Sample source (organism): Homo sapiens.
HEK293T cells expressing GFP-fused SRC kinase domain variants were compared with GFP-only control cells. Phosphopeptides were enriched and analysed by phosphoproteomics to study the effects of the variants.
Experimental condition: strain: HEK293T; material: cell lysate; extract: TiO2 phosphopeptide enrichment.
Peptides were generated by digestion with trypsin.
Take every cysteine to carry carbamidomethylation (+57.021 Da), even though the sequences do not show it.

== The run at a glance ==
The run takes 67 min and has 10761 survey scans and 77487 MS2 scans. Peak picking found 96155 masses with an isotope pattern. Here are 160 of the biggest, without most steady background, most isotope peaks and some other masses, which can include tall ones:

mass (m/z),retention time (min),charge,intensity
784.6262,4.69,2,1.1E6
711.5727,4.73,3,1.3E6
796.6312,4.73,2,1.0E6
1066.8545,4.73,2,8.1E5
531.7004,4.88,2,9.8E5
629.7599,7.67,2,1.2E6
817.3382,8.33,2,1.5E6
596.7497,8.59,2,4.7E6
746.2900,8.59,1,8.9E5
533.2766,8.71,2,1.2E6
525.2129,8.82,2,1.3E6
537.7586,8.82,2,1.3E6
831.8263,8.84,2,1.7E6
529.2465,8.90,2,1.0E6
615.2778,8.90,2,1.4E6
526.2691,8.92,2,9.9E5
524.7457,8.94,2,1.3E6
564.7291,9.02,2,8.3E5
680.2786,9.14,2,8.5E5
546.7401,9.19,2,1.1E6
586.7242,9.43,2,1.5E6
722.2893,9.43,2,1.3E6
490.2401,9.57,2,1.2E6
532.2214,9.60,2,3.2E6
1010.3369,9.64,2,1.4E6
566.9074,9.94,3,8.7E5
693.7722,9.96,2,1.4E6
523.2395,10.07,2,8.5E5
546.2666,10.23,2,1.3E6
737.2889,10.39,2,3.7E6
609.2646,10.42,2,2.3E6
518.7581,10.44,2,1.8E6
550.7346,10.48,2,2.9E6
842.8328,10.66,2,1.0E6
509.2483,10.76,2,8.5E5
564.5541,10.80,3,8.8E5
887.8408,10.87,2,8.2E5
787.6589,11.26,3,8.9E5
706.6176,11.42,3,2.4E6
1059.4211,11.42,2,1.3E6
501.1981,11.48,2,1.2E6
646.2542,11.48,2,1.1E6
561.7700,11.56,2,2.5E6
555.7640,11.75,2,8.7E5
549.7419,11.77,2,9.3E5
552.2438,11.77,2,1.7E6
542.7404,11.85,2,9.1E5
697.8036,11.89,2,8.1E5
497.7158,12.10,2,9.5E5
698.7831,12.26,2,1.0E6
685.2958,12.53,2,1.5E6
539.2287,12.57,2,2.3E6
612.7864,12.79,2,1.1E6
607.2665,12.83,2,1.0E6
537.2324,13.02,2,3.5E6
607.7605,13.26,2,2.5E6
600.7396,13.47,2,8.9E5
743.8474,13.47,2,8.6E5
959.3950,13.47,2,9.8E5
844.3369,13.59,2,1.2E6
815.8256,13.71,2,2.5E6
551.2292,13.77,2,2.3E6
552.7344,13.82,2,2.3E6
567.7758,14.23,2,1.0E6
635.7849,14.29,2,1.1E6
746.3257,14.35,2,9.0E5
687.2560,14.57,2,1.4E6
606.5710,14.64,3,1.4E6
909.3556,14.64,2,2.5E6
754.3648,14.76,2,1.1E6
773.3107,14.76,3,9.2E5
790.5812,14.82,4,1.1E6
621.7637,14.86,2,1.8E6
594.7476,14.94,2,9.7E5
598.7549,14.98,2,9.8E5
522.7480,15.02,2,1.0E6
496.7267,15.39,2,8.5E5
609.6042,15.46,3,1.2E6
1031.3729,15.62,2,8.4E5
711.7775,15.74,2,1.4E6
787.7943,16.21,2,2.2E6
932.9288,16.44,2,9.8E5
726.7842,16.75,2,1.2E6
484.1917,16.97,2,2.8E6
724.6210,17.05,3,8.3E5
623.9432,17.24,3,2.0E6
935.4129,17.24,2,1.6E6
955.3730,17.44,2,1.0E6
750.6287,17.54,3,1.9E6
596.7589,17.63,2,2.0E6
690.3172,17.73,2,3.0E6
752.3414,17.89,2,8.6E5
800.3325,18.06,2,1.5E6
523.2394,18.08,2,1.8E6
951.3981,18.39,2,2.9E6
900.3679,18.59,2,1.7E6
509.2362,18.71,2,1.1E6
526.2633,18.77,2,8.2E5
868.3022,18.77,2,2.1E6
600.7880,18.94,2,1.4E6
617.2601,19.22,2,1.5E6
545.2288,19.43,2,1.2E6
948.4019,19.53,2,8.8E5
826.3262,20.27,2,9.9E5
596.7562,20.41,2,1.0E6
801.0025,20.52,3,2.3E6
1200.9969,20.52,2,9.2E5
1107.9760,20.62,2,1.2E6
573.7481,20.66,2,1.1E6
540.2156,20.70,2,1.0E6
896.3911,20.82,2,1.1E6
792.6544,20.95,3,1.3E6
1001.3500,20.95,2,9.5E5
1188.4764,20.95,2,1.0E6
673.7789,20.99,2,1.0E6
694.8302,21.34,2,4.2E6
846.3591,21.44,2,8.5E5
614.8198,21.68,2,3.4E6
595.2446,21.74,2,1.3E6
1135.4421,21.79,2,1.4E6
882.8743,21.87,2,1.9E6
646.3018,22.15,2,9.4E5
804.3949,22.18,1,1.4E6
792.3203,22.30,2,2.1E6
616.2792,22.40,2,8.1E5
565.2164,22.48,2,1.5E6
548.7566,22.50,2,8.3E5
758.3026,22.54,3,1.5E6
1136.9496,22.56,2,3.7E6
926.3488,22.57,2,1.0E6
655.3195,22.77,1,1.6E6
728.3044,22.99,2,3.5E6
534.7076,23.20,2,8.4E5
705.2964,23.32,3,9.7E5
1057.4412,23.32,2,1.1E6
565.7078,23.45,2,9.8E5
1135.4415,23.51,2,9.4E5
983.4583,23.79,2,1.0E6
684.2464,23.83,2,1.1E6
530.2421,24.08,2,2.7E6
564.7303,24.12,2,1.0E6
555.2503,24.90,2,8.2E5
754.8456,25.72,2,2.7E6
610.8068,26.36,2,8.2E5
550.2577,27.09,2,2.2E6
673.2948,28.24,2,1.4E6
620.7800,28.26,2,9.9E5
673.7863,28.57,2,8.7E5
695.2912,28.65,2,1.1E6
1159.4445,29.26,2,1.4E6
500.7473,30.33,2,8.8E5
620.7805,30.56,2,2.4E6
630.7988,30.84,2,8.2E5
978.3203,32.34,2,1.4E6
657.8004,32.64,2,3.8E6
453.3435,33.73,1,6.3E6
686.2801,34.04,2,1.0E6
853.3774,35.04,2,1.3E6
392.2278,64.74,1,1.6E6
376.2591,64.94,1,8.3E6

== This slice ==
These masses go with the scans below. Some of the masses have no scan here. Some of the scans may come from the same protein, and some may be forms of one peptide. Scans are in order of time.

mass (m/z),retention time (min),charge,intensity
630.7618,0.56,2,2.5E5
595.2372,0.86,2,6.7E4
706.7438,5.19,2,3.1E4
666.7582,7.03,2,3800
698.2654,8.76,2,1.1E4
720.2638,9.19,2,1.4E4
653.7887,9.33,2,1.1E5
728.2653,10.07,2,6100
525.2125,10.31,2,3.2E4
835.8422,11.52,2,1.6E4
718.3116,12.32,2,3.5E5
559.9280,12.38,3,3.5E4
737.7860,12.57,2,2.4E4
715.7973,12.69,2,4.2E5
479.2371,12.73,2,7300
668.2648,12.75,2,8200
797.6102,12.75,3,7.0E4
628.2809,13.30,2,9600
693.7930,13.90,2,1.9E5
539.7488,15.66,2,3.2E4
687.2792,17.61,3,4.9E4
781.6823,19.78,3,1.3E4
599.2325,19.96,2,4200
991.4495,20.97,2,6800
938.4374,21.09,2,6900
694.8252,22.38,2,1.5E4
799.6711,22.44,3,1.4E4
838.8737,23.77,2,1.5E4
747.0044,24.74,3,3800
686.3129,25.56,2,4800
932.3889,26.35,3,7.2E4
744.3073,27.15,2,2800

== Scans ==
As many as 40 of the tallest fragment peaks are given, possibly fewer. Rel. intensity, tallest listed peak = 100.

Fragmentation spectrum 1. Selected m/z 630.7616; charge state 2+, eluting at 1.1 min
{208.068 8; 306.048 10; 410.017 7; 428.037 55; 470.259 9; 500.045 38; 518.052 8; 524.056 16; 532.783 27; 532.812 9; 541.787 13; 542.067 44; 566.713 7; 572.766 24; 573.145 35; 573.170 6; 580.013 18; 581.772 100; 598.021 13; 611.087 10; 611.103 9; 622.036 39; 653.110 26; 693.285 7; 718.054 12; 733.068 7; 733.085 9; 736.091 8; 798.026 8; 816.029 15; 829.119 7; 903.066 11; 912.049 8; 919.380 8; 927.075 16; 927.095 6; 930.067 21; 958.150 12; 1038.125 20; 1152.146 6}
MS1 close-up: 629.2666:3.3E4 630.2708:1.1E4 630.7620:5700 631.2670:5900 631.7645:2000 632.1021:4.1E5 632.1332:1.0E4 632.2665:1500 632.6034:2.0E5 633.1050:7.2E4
Putative peptide: RGS[+79.9663]RSS[+79.9663]PEPK
How sure: 30%
Also possible: RGSRS[+79.9663]S[+79.9663]PEPK (confidence 20%); RGS[+79.9663]RS[+79.9663]SPEPK (confidence 10%)
Protein: Serine/arginine repetitive matrix protein 2 (SRRM2, Q9UQ35), if the peptide is right
Fragment annotation, taking the likeliest candidate:
470.26,y4
693.29,b6-H3PO4
919.38,b8-H3PO4
581.77,precursor-H3PO4 2+

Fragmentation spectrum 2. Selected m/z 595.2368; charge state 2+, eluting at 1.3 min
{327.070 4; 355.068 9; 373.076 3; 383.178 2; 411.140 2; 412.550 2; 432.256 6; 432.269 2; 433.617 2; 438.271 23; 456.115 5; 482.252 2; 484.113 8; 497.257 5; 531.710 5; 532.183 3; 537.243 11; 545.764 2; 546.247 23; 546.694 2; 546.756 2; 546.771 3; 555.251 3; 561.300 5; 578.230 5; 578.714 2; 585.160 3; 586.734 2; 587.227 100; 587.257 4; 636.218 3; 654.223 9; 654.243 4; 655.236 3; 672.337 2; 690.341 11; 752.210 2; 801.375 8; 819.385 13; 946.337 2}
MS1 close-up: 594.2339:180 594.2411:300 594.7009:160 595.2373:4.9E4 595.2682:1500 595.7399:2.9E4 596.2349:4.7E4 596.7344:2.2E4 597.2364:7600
Putative peptide: SRS[+79.9663]SSS[+79.9663]PPPK
How sure: 35%
Also possible: S[+79.9663]RSSSS[+79.9663]PPPK (confidence 20%); SRSS[+79.9663]SS[+79.9663]PPPK (confidence 10%); SRSSS[+79.9663]S[+79.9663]PPPK (confidence 5%)
Protein: Serine/arginine repetitive matrix protein 2 (SRRM2, Q9UQ35), if the peptide is right
Fragment annotation, taking the likeliest candidate:
438.27,y4
946.34,y8
411.14,b3
752.21,b6
587.26,y5-H2O
654.22,b6-H3PO4
546.25,precursor-H3PO4 2+
586.73,precursor-NH3 2+

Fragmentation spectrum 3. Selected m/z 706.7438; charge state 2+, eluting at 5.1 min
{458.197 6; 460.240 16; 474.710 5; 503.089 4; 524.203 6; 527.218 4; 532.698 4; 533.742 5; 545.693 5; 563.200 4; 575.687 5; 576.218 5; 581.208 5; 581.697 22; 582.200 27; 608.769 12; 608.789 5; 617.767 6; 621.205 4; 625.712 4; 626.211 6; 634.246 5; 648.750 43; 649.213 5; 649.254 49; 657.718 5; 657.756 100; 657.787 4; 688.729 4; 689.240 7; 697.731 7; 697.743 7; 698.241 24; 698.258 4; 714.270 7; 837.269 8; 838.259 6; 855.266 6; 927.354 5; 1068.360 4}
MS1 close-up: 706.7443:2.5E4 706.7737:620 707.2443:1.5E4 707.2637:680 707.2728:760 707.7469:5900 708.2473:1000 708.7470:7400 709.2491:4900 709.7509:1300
Putative peptide: YSHS[+79.9663]GSSS[+79.9663]PDTK
How sure: 60%
Also possible: YSHS[+79.9663]GSS[+79.9663]SPDTK (confidence 15%); YSHSGS[+79.9663]SS[+79.9663]PDTK (confidence 5%)
Protein: Serine/arginine repetitive matrix protein 2 (SRRM2, Q9UQ35)
Fragment annotation, taking the likeliest candidate:
460.24,y4
714.27,y6
581.70,y10 2+
927.35,y9-H3PO4
532.70,y10-H3PO4 2+
576.22,y11-H3PO4 2+
855.27,b8-H3PO4
657.76,precursor-H3PO4 2+
697.73,precursor-H2O 2+
698.24,precursor-NH3 2+
582.20,y10 2+ 13C

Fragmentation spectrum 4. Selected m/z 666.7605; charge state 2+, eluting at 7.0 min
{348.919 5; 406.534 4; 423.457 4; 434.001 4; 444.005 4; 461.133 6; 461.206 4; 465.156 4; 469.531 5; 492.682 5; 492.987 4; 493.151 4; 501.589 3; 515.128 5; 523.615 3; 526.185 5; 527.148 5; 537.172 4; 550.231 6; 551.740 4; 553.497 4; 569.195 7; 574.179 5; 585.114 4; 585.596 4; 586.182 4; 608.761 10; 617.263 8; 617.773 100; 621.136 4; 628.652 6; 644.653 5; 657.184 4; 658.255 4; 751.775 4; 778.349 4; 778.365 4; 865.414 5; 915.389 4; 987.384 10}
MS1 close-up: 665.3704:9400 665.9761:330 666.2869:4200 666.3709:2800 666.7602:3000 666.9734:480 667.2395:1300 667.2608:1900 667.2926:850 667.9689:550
Putative peptide: YSHS[+79.9663]GSSSPDTK
How sure: 30%
Also possible: YS[+79.9663]HSGSSSPDTK (confidence 15%); YSHSGSSS[+79.9663]PDTK (confidence 10%)
Protein: Serine/arginine repetitive matrix protein 2 (SRRM2, Q9UQ35), if the peptide is right
Fragment annotation, taking the likeliest candidate:
778.37,y8
987.38,b10-H3PO4
617.77,precursor-H3PO4 2+
658.26,precursor-NH3 2+

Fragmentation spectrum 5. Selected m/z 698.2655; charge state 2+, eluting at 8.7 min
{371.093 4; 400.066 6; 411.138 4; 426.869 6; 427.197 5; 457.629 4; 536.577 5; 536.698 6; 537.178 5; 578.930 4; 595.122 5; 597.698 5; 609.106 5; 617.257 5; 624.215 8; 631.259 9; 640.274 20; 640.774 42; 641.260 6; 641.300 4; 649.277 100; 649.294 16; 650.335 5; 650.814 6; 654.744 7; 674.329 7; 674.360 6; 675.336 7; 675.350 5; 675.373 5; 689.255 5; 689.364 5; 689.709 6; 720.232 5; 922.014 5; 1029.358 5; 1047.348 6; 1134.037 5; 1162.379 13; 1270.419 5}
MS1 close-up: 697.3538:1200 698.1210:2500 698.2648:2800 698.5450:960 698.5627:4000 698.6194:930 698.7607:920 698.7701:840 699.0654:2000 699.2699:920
Putative peptide: SRS[+79.9663]GSS[+79.9663]PEVDSK
How sure: 25%
Also possible: SRS[+79.9663]GS[+79.9663]SPEVDSK (confidence 25%); S[+79.9663]RSGSS[+79.9663]PEVDSK (confidence 10%); S[+79.9663]RSGS[+79.9663]SPEVDSK (confidence 10%)
Protein: Serine/arginine repetitive matrix protein 2 (SRRM2, Q9UQ35), if the peptide is right
Fragment annotation, taking the likeliest candidate:
674.33,y6
654.74,y11 2+
411.14,b3
1047.35,b9
1162.38,b10
537.18,b5-H2O
624.22,b6-H3PO4
649.28,precursor-H3PO4 2+
689.26,precursor-H2O 2+

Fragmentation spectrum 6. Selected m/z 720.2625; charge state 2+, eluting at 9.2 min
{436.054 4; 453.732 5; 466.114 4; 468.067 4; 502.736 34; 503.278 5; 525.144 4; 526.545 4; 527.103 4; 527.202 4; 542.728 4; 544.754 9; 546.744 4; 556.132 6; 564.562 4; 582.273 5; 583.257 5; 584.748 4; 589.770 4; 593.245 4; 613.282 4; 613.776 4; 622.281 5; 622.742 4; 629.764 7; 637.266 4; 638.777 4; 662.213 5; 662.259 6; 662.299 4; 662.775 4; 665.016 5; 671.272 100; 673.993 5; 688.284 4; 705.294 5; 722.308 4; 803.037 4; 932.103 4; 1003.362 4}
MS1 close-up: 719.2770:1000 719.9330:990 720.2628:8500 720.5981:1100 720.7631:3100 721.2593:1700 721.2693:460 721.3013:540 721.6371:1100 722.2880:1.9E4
Putative peptide: not identified

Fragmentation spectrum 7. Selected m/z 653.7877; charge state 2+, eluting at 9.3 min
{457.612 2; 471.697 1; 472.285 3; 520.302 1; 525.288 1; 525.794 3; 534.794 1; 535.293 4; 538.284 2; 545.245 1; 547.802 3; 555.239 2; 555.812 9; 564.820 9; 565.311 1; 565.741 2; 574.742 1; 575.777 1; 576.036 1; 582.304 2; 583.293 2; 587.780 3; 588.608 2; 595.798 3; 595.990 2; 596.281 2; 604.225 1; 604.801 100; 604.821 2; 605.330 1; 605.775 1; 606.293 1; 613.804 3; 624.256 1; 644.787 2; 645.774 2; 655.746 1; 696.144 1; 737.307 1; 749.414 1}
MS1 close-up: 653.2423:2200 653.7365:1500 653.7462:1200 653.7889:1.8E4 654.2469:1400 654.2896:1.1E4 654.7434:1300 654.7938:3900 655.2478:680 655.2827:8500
Putative peptide: S[+79.9663]RSRTS[+79.9663]PVTR
How sure: 30%
Also possible: SRS[+79.9663]RTS[+79.9663]PVTR (confidence 15%); S[+79.9663]RS[+79.9663]RTSPVTR (confidence 5%)
Protein: Serine/arginine repetitive matrix protein 2 (SRRM2, Q9UQ35), if the peptide is right
Fragment annotation, taking the likeliest candidate:
472.29,y4
737.31,b6-H3PO4
604.80,precursor-H3PO4 2+
644.79,precursor-H2O 2+

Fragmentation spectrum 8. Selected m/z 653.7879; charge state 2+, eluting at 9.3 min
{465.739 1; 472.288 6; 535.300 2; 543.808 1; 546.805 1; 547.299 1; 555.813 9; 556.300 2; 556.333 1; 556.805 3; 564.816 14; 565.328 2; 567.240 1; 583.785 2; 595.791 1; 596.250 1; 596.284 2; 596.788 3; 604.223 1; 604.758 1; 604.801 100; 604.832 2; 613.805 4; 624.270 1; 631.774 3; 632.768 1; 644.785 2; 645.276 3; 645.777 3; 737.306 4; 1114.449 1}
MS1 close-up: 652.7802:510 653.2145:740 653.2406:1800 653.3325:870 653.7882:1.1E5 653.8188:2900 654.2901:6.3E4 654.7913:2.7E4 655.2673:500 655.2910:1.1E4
Putative peptide: S[+79.9663]RSRTS[+79.9663]PVTR
How sure: 30%
Also possible: SRS[+79.9663]RTS[+79.9663]PVTR (confidence 20%)
Protein: Serine/arginine repetitive matrix protein 2 (SRRM2, Q9UQ35), if the peptide is right
Fragment annotation, taking the likeliest candidate:
472.29,y4
567.24,b4
737.31,b6-H3PO4
1114.45,b9-H2O
604.80,precursor-H3PO4 2+
644.79,precursor-H2O 2+
645.28,precursor-NH3 2+
645.78,precursor-NH3 2+ 13C

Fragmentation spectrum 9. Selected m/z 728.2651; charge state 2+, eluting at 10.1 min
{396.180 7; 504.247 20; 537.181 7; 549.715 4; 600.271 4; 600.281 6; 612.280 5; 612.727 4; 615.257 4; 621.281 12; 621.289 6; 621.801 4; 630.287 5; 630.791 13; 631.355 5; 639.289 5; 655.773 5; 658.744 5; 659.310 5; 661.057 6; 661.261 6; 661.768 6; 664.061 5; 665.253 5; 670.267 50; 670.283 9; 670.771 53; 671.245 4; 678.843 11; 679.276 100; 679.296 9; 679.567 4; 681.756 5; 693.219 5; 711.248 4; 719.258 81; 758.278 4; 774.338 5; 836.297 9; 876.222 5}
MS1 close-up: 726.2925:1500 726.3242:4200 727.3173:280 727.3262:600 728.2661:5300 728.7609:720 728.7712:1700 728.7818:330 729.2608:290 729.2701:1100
Putative peptide: ERSS[+79.9663]SASS[+79.9663]PEMK
How sure: 25%
Also possible: ERS[+79.9663]SSASS[+79.9663]PEMK (confidence 25%); ERSSS[+79.9663]ASS[+79.9663]PEMK (confidence 20%)
Protein: Serine/arginine repetitive matrix protein 2 (SRRM2, Q9UQ35), if the peptide is right
Fragment annotation, taking the likeliest candidate:
504.25,y4
671.25,y5
758.28,y6
600.27,b6-H3PO4
679.28,precursor-H3PO4 2+
719.26,precursor-H2O 2+

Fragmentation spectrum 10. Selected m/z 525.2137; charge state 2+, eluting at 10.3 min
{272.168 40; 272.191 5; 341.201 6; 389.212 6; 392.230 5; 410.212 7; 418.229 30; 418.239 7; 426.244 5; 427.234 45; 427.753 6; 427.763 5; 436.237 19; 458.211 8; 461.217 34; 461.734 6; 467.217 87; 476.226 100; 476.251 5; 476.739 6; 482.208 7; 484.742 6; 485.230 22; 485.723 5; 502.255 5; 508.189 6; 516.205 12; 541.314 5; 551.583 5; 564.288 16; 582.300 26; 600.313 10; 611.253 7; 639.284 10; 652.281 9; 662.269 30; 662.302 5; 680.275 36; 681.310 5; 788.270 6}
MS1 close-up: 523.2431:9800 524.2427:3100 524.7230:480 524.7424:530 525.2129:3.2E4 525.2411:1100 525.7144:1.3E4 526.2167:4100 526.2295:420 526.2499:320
Putative peptide: SRS[+79.9663]LSS[+79.9663]PR
How sure: 65%
Also possible: S[+79.9663]RSLSS[+79.9663]PR (confidence 30%)
Protein: Serine/arginine repetitive matrix protein 2 (SRRM2, Q9UQ35)
Fragment annotation, taking the likeliest candidate:
272.17,y2
639.28,y5
611.25,b5
508.19,y4-H2O
541.31,y5-H3PO4
788.27,y6-H2O
426.24,b4-H3PO4
680.28,b6-H3PO4
476.23,precursor-H3PO4 2+
516.21,precursor-H2O 2+

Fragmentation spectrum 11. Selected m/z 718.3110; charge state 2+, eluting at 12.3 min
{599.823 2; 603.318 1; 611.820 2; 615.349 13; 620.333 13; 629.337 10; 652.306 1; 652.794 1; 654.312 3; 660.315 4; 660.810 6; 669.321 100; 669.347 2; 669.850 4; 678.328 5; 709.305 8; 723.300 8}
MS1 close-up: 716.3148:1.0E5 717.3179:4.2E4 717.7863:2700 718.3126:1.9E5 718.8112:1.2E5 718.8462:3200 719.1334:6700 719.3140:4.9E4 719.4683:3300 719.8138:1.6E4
Putative peptide: RS[+79.9663]SRSS[+79.9663]PELTR
How sure: 20%
Also possible: RSS[+79.9663]RSS[+79.9663]PELTR (confidence 20%); RSSRS[+79.9663]S[+79.9663]PELTR (confidence 15%)
Protein: Serine/arginine repetitive matrix protein 2 (SRRM2, Q9UQ35), if the peptide is right
Fragment annotation, taking the likeliest candidate:
615.35,y5
723.30,b6-H3PO4
669.32,precursor-H3PO4 2+
709.31,precursor-H2O 2+

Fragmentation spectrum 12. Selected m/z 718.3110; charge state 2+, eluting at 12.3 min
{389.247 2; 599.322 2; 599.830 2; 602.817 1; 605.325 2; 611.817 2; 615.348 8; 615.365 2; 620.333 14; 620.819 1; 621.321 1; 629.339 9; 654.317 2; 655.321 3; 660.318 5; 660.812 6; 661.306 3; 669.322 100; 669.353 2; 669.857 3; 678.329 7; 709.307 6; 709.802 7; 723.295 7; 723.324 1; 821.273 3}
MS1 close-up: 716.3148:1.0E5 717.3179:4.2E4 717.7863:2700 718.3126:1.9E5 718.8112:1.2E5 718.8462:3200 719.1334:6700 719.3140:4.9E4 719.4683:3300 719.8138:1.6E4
Putative peptide: RS[+79.9663]SRSS[+79.9663]PELTR
How sure: 20%
Also possible: RSS[+79.9663]RSS[+79.9663]PELTR (confidence 20%); RSSRS[+79.9663]S[+79.9663]PELTR (confidence 15%)
Protein: Serine/arginine repetitive matrix protein 2 (SRRM2, Q9UQ35), if the peptide is right
Fragment annotation, taking the likeliest candidate:
389.25,y3
615.35,y5
821.27,b6
723.30,b6-H3PO4
669.32,precursor-H3PO4 2+
709.31,precursor-H2O 2+
709.80,precursor-NH3 2+

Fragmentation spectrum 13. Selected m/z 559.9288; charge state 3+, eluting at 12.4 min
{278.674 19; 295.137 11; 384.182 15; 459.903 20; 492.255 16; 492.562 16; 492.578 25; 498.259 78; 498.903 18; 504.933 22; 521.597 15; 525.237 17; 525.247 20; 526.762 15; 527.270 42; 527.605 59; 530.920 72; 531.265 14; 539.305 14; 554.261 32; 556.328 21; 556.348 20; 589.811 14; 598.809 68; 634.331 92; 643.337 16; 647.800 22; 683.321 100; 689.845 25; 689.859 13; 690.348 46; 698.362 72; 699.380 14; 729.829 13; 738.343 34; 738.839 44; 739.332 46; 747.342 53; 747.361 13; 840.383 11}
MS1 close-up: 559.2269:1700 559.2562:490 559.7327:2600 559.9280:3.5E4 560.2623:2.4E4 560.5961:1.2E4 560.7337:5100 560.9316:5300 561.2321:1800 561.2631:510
Putative peptide: SPQANEQSVT[+79.9663]PQRR
How sure: 45%
Also possible: SPQANEQS[+79.9663]VTPQRR (confidence 40%)
Protein: Serine/arginine repetitive matrix protein 2 (SRRM2, Q9UQ35)
Fragment annotation, taking the likeliest candidate:
556.33,y4
278.67,y4 2+
647.80,y10 2+
683.32,y11 2+
747.34,y12 2+
530.92,y13 3+
384.18,b4
539.31,y4-NH3
598.81,y10-H3PO4 2+
634.33,y11-H3PO4 2+
698.36,y12-H3PO4 2+
738.34,y12-H2O 2+
738.84,y12-NH3 2+
295.14,b3-H2O
527.27,precursor-H3PO4 3+
554.26,precursor-NH3 3+
527.61,precursor-H3PO4 3+ 13C

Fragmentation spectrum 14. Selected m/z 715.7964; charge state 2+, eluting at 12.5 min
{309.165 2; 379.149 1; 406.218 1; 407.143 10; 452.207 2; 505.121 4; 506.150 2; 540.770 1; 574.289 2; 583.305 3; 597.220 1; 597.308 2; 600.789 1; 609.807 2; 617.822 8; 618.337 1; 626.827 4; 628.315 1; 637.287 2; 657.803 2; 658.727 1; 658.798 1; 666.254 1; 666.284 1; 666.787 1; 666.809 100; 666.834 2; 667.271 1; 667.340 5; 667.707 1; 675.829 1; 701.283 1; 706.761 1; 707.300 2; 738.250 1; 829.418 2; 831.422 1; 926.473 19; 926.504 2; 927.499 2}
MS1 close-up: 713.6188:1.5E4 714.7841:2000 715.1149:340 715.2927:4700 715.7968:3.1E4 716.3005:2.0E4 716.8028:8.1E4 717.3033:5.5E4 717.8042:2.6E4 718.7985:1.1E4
Putative peptide: S[+79.9663]RT[+79.9663]PPSAPSQSR
How sure: 90%
Protein: Serine/arginine repetitive matrix protein 2 (SRRM2, Q9UQ35)
Fragment annotation:
574.29,y5
829.42,y8
926.47,y9
505.12,b3
628.32,y6-NH3
583.31,y11-H3PO4 2+
407.14,b3-H3PO4
666.81,precursor-H3PO4 2+

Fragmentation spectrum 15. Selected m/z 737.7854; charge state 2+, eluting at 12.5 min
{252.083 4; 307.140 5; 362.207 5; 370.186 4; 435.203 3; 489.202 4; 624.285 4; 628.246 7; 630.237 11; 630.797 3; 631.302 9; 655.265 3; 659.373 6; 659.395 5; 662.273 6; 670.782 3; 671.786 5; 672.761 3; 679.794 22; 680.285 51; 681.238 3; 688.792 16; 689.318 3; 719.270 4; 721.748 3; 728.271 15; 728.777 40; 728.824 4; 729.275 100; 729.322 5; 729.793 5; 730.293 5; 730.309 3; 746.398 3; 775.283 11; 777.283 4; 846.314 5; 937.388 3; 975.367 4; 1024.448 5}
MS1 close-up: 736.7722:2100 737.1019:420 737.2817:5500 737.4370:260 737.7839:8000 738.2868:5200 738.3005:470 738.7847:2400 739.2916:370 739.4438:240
Putative peptide: QSHS[+79.9663]ES[+79.9663]PSLQSK
How sure: 75%
Protein: Serine/arginine repetitive matrix protein 2 (SRRM2, Q9UQ35), if the peptide is right
Fragment annotation:
362.21,y3
659.37,y6
630.24,y10 2+
937.39,y8-H2O
1024.45,y9-H3PO4
688.79,precursor-H3PO4 2+
728.78,precursor-H2O 2+
729.28,precursor-NH3 2+

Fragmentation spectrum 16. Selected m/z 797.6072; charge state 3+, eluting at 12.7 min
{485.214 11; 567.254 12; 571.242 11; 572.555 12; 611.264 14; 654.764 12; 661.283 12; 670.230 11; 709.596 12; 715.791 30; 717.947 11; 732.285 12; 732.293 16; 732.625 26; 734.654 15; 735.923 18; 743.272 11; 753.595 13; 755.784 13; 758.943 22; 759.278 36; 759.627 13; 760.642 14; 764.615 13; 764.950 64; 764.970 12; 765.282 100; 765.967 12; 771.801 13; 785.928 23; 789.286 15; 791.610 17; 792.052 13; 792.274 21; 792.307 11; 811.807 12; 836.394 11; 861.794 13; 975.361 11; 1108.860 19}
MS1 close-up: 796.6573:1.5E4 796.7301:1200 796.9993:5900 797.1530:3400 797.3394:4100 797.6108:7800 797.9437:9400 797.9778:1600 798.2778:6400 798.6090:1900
Putative peptide: none found

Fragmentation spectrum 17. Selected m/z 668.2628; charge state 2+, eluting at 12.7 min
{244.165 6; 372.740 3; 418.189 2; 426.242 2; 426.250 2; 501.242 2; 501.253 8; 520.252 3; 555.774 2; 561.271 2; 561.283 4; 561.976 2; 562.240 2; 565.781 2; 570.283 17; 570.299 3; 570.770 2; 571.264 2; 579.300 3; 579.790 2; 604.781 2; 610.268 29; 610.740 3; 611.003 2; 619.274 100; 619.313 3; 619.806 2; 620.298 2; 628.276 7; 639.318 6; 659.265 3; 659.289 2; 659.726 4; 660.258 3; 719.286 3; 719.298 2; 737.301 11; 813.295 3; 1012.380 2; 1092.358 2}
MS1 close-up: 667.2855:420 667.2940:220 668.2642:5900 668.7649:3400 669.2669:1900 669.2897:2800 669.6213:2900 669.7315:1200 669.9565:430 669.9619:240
Putative peptide: RSLS[+79.9663]GSS[+79.9663]PCPK
How sure: 45%
Also possible: RS[+79.9663]LSGSS[+79.9663]PCPK (confidence 25%); RSLSGS[+79.9663]S[+79.9663]PCPK (confidence 20%)
Protein: Serine/arginine repetitive matrix protein 2 (SRRM2, Q9UQ35)
Fragment annotation, taking the likeliest candidate:
244.17,y2
501.25,y4
1092.36,b9
426.25,b4-H3PO4
570.30,b6-H3PO4
737.30,b7-H3PO4
619.27,precursor-H3PO4 2+
659.27,precursor-H2O 2+

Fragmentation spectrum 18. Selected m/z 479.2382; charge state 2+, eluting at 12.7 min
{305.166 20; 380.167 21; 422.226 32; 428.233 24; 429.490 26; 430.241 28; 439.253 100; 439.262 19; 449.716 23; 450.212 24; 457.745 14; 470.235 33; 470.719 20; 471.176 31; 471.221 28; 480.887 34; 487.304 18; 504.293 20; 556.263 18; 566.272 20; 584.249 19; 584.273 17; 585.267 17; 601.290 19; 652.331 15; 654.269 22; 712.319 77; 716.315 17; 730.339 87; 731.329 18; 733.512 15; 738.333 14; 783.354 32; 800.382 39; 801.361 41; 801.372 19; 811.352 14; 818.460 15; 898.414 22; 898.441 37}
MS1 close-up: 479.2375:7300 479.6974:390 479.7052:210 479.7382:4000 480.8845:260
Putative peptide: RAY[+79.9663]LQAR
How sure: 99%
Protein: Fatty acid synthase (FASN, P49327)
Fragment annotation:
487.30,y4
730.34,y5
801.36,y6
471.18,b3
584.25,b4
712.32,b5
783.35,b6
556.26,a4
430.24,precursor-H3PO4 2+
470.24,precursor-H2O 2+
470.72,precursor-NH3 2+

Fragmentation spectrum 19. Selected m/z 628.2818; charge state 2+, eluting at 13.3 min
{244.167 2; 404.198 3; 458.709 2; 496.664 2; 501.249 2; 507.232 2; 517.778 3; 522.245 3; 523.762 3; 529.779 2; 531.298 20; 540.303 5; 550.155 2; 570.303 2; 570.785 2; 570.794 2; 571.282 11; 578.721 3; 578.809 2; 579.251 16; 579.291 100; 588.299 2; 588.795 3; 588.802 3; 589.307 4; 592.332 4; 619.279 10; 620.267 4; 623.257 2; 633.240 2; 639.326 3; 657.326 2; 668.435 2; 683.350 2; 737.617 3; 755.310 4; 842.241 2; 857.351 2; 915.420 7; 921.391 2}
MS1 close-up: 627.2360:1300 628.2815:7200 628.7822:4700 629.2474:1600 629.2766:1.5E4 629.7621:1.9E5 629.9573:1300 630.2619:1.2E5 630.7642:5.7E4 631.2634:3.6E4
Putative peptide: RSLSGSS[+79.9663]PCPK
How sure: 85%
Protein: Serine/arginine repetitive matrix protein 2 (SRRM2, Q9UQ35)
Fragment annotation:
244.17,y2
404.20,y3
501.25,y4
588.30,b6
755.31,b7
570.30,b6-H2O
571.28,b6-NH3
657.33,b7-H3PO4
579.29,precursor-H3PO4 2+
619.28,precursor-H2O 2+

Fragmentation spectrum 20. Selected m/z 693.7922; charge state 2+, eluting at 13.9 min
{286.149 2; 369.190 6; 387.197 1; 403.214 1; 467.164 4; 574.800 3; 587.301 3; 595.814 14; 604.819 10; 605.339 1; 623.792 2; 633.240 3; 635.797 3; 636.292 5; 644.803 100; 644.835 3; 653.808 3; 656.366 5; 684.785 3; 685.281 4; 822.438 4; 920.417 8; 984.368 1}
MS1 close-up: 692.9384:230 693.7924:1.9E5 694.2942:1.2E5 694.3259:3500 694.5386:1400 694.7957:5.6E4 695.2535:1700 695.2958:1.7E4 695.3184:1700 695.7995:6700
Putative peptide: RET[+79.9663]PS[+79.9663]PRPMR
How sure: 90%
Protein: Serine/arginine repetitive matrix protein 2 (SRRM2, Q9UQ35)
Fragment annotation:
403.21,y3
656.37,y5
920.42,y7
286.15,b2
467.16,b3
984.37,b7
822.44,y7-H3PO4
369.19,b3-H3PO4
633.24,b5-H3PO4
644.80,precursor-H3PO4 2+
684.79,precursor-H2O 2+
685.28,precursor-NH3 2+

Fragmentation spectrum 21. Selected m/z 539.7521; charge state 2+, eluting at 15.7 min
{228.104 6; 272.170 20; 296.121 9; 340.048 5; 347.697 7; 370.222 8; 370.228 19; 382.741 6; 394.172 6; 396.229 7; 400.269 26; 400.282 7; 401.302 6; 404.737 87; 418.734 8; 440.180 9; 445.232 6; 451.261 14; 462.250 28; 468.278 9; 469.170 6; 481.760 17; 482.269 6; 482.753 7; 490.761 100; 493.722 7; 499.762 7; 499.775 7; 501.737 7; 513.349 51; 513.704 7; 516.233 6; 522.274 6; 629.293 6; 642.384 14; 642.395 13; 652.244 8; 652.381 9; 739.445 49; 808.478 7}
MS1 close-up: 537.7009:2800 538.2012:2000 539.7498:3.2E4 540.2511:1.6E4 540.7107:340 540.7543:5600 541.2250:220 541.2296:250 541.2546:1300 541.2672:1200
Putative peptide: GDS[+79.9663]PELKPR
How sure: 99%
Protein: Disabled homolog 2-interacting protein (DAB2IP, Q5VWQ8)
Fragment annotation:
272.17,y2
400.27,y3
513.35,y4
642.40,y5
739.45,y6
370.23,y6 2+
340.05,b3
808.48,y7-H3PO4
404.74,y7-H3PO4 2+
462.25,y8-H3PO4 2+
490.76,precursor-H3PO4 2+
468.28,internal PELK

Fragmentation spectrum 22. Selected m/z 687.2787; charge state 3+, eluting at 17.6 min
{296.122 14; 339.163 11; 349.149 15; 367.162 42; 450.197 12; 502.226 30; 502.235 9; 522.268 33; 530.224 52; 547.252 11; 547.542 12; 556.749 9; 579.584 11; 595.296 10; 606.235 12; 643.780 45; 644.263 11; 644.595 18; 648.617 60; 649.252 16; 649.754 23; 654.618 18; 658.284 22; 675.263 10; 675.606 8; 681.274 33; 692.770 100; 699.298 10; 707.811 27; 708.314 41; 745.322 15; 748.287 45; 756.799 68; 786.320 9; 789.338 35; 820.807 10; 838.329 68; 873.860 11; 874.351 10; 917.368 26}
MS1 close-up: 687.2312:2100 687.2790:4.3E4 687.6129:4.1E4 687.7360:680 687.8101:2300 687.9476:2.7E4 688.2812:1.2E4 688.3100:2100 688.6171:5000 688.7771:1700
Putative peptide: EPSAYQSSTRS[+79.9663]PS[+79.9663]PYSR
How sure: 80%
Also possible: EPSAYQSST[+79.9663]RSPS[+79.9663]PYSR (confidence 10%)
Protein: Cyclin-dependent kinase 12 (CDK12, Q9NYV4)
Fragment annotation, taking the likeliest candidate:
522.27,y4
786.32,y6
649.25,y10 2+
692.77,y11 2+
756.80,y12 2+
838.33,y13 2+
917.37,y15 2+
644.26,y16 3+
556.75,y9-H3PO4 2+
643.78,y11-H3PO4 2+
707.81,y12-H3PO4 2+
748.29,y12-NH3 2+
789.34,y13-H3PO4 2+
296.12,b3-H2O
367.16,b4-H2O
530.22,b5-H2O
658.28,b6-H2O
745.32,b7-H2O
654.62,precursor-H3PO4 3+
681.27,precursor-H2O 3+
450.20,internal SAYQ
547.25,internal PSAYQ
644.60,y16 3+ 13C
649.75,y10 2+ 13C
708.31,y12-H3PO4 2+ 13C

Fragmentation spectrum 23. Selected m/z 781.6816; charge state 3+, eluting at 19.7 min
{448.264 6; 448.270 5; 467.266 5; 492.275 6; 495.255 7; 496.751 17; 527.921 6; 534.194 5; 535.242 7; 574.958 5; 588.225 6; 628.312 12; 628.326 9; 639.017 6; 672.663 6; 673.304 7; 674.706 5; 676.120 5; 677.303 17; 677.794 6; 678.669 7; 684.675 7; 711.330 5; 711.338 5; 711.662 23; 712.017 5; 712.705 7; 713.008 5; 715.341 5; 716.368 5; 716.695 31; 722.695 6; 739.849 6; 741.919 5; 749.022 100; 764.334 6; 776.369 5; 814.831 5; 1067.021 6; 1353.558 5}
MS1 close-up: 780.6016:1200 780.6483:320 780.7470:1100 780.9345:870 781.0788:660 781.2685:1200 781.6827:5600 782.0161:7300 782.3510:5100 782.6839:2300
Putative peptide: LPQSSSSESSPPS[+79.9663]PQPTKVS[+79.9663]R
How sure: 40%
Also possible: LPQSSSSESSPPS[+79.9663]PQPT[+79.9663]KVSR (confidence 15%)
Protein: Serine/arginine repetitive matrix protein 2 (SRRM2, Q9UQ35), if the peptide is right
Fragment annotation, taking the likeliest candidate:
496.75,y8 2+
677.30,y11 2+
764.33,y13 2+
628.31,y11-H3PO4 2+
715.34,y13-H3PO4 2+
495.26,b5-H2O
749.02,precursor-H3PO4 3+

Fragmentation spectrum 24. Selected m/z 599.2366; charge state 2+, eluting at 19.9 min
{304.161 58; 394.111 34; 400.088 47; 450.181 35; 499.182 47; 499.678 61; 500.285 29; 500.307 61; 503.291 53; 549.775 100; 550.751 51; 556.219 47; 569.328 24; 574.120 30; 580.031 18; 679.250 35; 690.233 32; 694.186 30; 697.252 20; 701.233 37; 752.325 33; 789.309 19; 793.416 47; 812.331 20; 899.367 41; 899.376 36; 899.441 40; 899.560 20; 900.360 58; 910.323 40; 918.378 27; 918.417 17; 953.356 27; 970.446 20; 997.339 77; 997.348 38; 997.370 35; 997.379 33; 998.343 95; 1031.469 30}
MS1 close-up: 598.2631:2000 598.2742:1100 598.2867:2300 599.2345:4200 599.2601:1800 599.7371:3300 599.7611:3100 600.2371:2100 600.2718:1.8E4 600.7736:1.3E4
Putative peptide: SLSY[+79.9663]S[+79.9663]PVER
How sure: 95%
Protein: Serine/arginine repetitive matrix protein 2 (SRRM2, Q9UQ35)
Fragment annotation:
304.16,y2
500.29,y4
910.32,y6
997.34,y7
499.18,y7 2+
812.33,y6-H3PO4
899.37,y7-H3PO4
450.18,y7-H3PO4 2+
697.25,b6-H3PO4

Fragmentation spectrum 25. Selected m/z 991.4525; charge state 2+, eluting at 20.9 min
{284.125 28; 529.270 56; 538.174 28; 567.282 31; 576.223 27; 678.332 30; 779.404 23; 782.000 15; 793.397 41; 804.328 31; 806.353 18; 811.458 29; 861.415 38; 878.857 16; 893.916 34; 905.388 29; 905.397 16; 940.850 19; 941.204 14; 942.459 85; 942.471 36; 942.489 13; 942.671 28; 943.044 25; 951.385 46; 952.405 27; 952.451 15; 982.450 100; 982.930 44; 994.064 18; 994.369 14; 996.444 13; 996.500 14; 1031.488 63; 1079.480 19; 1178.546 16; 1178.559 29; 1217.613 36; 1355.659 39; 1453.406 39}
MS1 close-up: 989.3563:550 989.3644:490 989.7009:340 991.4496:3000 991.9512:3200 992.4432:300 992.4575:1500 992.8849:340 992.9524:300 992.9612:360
Putative peptide: SGSSQELDVKPSAS[+79.9663]PQER
How sure: 75%
Also possible: SGSSQELDVKPS[+79.9663]ASPQER (confidence 15%)
Protein: Serine/arginine repetitive matrix protein 2 (SRRM2, Q9UQ35)
Fragment annotation, taking the likeliest candidate:
529.27,y4
951.39,y8
1079.48,y9
1178.56,y10
576.22,b6
804.33,b8
1031.49,b10
678.33,b14-H3PO4 2+
942.46,precursor-H3PO4 2+
982.45,precursor-H2O 2+
982.93,precursor-NH3 2+

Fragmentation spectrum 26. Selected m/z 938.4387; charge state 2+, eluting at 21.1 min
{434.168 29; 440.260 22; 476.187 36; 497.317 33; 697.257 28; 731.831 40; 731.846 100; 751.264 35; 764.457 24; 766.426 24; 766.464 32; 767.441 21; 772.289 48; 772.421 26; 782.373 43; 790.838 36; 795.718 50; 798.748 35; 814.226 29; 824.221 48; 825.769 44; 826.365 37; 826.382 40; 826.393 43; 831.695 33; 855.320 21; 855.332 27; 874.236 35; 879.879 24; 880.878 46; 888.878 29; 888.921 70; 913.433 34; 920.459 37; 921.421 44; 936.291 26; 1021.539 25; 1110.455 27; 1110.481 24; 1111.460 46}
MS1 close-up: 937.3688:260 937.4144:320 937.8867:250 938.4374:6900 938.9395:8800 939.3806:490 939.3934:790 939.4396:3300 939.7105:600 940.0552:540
Putative peptide: GPASTPTY[+79.9663]SPAPTQPAPR
How sure: 80%
Also possible: GPASTPT[+79.9663]YSPAPTQPAPR (confidence 5%)
Protein: Coiled-coil and C2 domain-containing protein 1A (CC2D1A, Q6P1N0)
Fragment annotation, taking the likeliest candidate:
440.26,y4
766.43,y7
1021.54,y10
731.85,y13 2+
782.37,y14 2+
855.33,b8
1110.46,b11

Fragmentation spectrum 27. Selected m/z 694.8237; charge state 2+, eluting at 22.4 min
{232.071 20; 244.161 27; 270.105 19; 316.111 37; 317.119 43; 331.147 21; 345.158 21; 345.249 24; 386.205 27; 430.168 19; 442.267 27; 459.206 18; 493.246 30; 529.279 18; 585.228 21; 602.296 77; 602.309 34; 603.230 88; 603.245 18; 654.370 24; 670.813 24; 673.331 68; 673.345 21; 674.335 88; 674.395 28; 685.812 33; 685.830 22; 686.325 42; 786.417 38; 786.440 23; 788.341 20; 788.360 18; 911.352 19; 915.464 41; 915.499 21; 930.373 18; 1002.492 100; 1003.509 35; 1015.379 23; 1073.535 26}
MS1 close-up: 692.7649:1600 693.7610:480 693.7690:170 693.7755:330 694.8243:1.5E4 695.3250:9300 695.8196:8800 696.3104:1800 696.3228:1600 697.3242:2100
Putative peptide: ADEASELACPTPK
How sure: 99%
Protein: Fatty acid synthase (FASN, P49327)
Fragment annotation:
244.16,y2
442.27,y4
602.30,y5
673.33,y6
786.42,y7
915.46,y8
1002.49,y9
1073.54,y10
316.11,b3
603.23,b6
493.25,y9-NH3 2+
685.81,precursor-H2O 2+
345.16,internal LAC

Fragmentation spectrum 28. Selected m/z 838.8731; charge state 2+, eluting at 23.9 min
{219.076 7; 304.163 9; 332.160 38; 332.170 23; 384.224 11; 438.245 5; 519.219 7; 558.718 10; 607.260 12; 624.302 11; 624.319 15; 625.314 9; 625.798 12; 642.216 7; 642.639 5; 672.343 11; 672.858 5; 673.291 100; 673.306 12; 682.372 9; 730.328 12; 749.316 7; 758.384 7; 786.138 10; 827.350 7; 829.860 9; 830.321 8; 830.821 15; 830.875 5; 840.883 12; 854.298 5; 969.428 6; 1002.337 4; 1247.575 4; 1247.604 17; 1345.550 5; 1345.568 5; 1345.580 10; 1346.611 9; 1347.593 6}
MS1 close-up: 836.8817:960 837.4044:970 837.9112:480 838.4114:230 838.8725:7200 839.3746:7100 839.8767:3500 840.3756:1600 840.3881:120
Putative peptide: M[+15.9949]ALPPQEDATAS[+79.9663]PPR
How sure: 90%
Protein: Serine/arginine repetitive matrix protein 2 (SRRM2, Q9UQ35)
Fragment annotation:
607.26,y5
1345.58,y12
673.29,y12 2+
219.08,b2
332.16,b3
969.43,b9
438.25,y4-H3PO4
1247.60,y12-H3PO4
624.30,y12-H3PO4 2+
304.16,a3
829.86,precursor-H2O 2+

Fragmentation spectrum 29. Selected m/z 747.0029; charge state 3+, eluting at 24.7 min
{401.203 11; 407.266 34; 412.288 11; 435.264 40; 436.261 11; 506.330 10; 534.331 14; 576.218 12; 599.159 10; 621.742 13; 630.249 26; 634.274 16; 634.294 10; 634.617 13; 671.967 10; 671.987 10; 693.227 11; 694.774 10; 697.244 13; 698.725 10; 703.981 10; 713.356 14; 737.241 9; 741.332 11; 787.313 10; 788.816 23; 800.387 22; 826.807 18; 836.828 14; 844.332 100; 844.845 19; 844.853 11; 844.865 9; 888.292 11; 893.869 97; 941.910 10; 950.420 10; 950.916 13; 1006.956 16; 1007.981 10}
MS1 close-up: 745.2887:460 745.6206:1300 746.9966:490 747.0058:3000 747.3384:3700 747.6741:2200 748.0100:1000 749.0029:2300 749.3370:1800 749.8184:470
Putative peptide: EPIIVNGQETY[+79.9663]DSPASHSSK
How sure: 90%
Protein: Membrane-associated guanylate kinase, WW and PDZ domain-containing protein 1 (MAGI1, Q96QZ7)
Fragment annotation:
713.36,y7
800.39,y8
630.25,y11 2+
694.77,y12 2+
787.31,y14 2+
844.33,y15 2+
893.87,y16 2+
950.42,y17 2+
1006.96,y18 2+
621.74,y11-NH3 2+
941.91,y17-NH3 2+
435.26,b4-H2O
534.33,b5-H2O
950.92,b17-H2O 2+
741.33,precursor-NH3 3+

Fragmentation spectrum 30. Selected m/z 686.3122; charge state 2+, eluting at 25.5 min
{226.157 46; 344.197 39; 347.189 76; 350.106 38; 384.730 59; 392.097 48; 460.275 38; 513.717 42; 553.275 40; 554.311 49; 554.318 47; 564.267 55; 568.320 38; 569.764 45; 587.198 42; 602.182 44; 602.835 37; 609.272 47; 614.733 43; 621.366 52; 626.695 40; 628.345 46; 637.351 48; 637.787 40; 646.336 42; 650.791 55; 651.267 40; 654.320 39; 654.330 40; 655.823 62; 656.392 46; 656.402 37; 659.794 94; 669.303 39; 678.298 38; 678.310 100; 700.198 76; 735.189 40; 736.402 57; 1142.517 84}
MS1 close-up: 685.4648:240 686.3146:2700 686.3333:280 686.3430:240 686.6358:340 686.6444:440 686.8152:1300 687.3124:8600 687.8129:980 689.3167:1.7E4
Putative peptide: TQY[+79.9663]ENPVLEAK
How sure: 90%
Protein: Membrane-associated guanylate kinase, WW and PDZ domain-containing protein 1 (MAGI1, Q96QZ7)
Fragment annotation:
347.19,y3
460.28,y4
656.40,y6
1142.52,y9
602.18,b4

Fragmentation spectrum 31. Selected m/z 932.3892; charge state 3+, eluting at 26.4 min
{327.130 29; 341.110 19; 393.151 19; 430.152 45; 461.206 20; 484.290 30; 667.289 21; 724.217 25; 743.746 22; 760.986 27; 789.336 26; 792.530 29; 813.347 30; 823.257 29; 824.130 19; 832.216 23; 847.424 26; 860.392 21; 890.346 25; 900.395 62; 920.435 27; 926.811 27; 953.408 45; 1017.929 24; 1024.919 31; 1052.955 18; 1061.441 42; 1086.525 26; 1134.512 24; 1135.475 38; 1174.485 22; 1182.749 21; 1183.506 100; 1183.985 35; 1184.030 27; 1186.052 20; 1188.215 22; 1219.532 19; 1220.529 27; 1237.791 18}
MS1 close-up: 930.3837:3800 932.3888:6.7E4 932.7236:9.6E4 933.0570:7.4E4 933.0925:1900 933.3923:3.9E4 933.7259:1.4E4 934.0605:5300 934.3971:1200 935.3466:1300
Putative peptide: GEGDAPFSEPGTTSTQRPS[+79.9663]S[+79.9663]PETATK
How sure: 15%
Also possible: GEGDAPFSEPGTTS[+79.9663]TQRPSS[+79.9663]PETATK (confidence 10%); GEGDAPFSEPGTT[+79.9663]STQRPSS[+79.9663]PETATK (confidence 5%); GEGDAPFSEPGT[+79.9663]TSTQRPSS[+79.9663]PETATK (confidence 5%)
Protein: Serine/arginine repetitive matrix protein 2 (SRRM2, Q9UQ35), if the peptide is right
Fragment annotation, taking the likeliest candidate:
813.35,y7
953.41,y17 2+
1017.93,y18 2+
1061.44,y19 2+
1183.51,y21 2+
430.15,b5
890.35,b9
1134.51,y21-H3PO4 2+
1174.49,y21-H2O 2+
341.11,b4-H2O
461.21,internal PFSE

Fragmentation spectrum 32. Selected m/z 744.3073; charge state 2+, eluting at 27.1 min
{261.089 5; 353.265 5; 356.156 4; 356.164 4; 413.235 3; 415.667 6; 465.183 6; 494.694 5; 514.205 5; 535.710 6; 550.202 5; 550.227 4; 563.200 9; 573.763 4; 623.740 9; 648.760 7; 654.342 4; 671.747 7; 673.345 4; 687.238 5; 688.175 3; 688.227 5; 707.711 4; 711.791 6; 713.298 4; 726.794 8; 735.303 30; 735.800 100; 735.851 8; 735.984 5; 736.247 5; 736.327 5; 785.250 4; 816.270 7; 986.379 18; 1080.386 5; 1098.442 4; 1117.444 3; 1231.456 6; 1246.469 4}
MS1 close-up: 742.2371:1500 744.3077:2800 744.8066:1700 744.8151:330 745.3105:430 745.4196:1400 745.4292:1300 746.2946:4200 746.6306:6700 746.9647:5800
Putative peptide: QLMEGLEY[+79.9663]CHK
How sure: 99%
Protein: Cyclin-dependent kinase 12 (CDK12, Q9NYV4)
Fragment annotation:
687.24,y4
816.27,y5
465.18,y6 2+
986.38,y7
1246.47,y9
623.74,y9 2+
356.16,b3-NH3
735.30,precursor-H2O 2+
735.80,precursor-NH3 2+
261.09,internal ME

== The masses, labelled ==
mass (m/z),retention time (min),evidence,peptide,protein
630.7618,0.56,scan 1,RGS[+79.9663]RSS[+79.9663]PEPK (only a guess),"SRRM2, if the peptide is right"
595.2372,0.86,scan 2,SRS[+79.9663]SSS[+79.9663]PPPK (only a guess),"SRRM2, if the peptide is right"
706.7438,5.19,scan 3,YSHS[+79.9663]GSSS[+79.9663]PDTK (site uncertain),SRRM2
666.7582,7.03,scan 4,YSHS[+79.9663]GSSSPDTK (only a guess),"SRRM2, if the peptide is right"
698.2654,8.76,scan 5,SRS[+79.9663]GSS[+79.9663]PEVDSK (only a guess),"SRRM2, if the peptide is right"
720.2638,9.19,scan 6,not assigned,-
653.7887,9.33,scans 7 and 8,S[+79.9663]RSRTS[+79.9663]PVTR (only a guess),"SRRM2, if the peptide is right"
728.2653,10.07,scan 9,ERSS[+79.9663]SASS[+79.9663]PEMK (only a guess),"SRRM2, if the peptide is right"
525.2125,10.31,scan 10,SRS[+79.9663]LSS[+79.9663]PR (site uncertain),SRRM2
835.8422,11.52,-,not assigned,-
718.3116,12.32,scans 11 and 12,RS[+79.9663]SRSS[+79.9663]PELTR (only a guess),"SRRM2, if the peptide is right"
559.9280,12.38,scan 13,SPQANEQSVT[+79.9663]PQRR (site uncertain),SRRM2
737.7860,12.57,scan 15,QSHS[+79.9663]ES[+79.9663]PSLQSK (uncertain),"SRRM2, if the peptide is right"
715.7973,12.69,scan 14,S[+79.9663]RT[+79.9663]PPSAPSQSR,SRRM2
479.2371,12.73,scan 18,RAY[+79.9663]LQAR,FASN
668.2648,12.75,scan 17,RSLS[+79.9663]GSS[+79.9663]PCPK (site uncertain),SRRM2
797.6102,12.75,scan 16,not assigned,-
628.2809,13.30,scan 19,RSLSGSS[+79.9663]PCPK,SRRM2
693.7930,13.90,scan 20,RET[+79.9663]PS[+79.9663]PRPMR,SRRM2
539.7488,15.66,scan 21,GDS[+79.9663]PELKPR,DAB2IP
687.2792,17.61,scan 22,EPSAYQSSTRS[+79.9663]PS[+79.9663]PYSR (site uncertain),CDK12
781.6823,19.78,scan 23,LPQSSSSESSPPS[+79.9663]PQPTKVS[+79.9663]R (only a guess),"SRRM2, if the peptide is right"
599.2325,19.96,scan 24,SLSY[+79.9663]S[+79.9663]PVER,SRRM2
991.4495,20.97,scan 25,SGSSQELDVKPSAS[+79.9663]PQER (site uncertain),SRRM2
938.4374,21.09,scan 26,GPASTPTY[+79.9663]SPAPTQPAPR (site uncertain),CC2D1A
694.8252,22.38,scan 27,ADEASELACPTPK,FASN
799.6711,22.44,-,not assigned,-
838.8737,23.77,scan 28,M[+15.9949]ALPPQEDATAS[+79.9663]PPR,SRRM2
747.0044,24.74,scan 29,EPIIVNGQETY[+79.9663]DSPASHSSK,MAGI1
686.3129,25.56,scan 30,TQY[+79.9663]ENPVLEAK,MAGI1
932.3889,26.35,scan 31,GEGDAPFSEPGTTSTQRPS[+79.9663]S[+79.9663]PETATK (only a guess),"SRRM2, if the peptide is right"
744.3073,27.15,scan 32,QLMEGLEY[+79.9663]CHK,CDK12

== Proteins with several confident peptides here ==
- Scans 3, 10, 13, 14, 17, 19, 20, 24, 25 and 28: 9 peptides of Serine/arginine repetitive matrix protein 2 (SRRM2, Q9UQ35). These scans cover residues 759-766, 777-787, 857-870, 967-978, 1168-1182, 1539-1556, 2407-2418, 2690-2698 and 2736-2745 of its 2752 residues. Scans 1, 2, 4, 5, 7, 8, 9, 11, 12, 15, 23 and 31 may belong here too.
- Scans 18 and 27: 2 peptides of Fatty acid synthase (FASN, P49327). These scans cover residues 1705-1711 and 2194-2206 of its 2511 residues.
- Scans 22 and 32: 2 peptides of Cyclin-dependent kinase 12 (CDK12, Q9NYV4). These scans cover residues 281-297 and 842-852 of its 1490 residues.
- Scans 29 and 30: 2 peptides of Membrane-associated guanylate kinase, WW and PDZ domain-containing protein 1 (MAGI1, Q96QZ7). These scans cover residues 385-395 and 579-598 of its 1491 residues.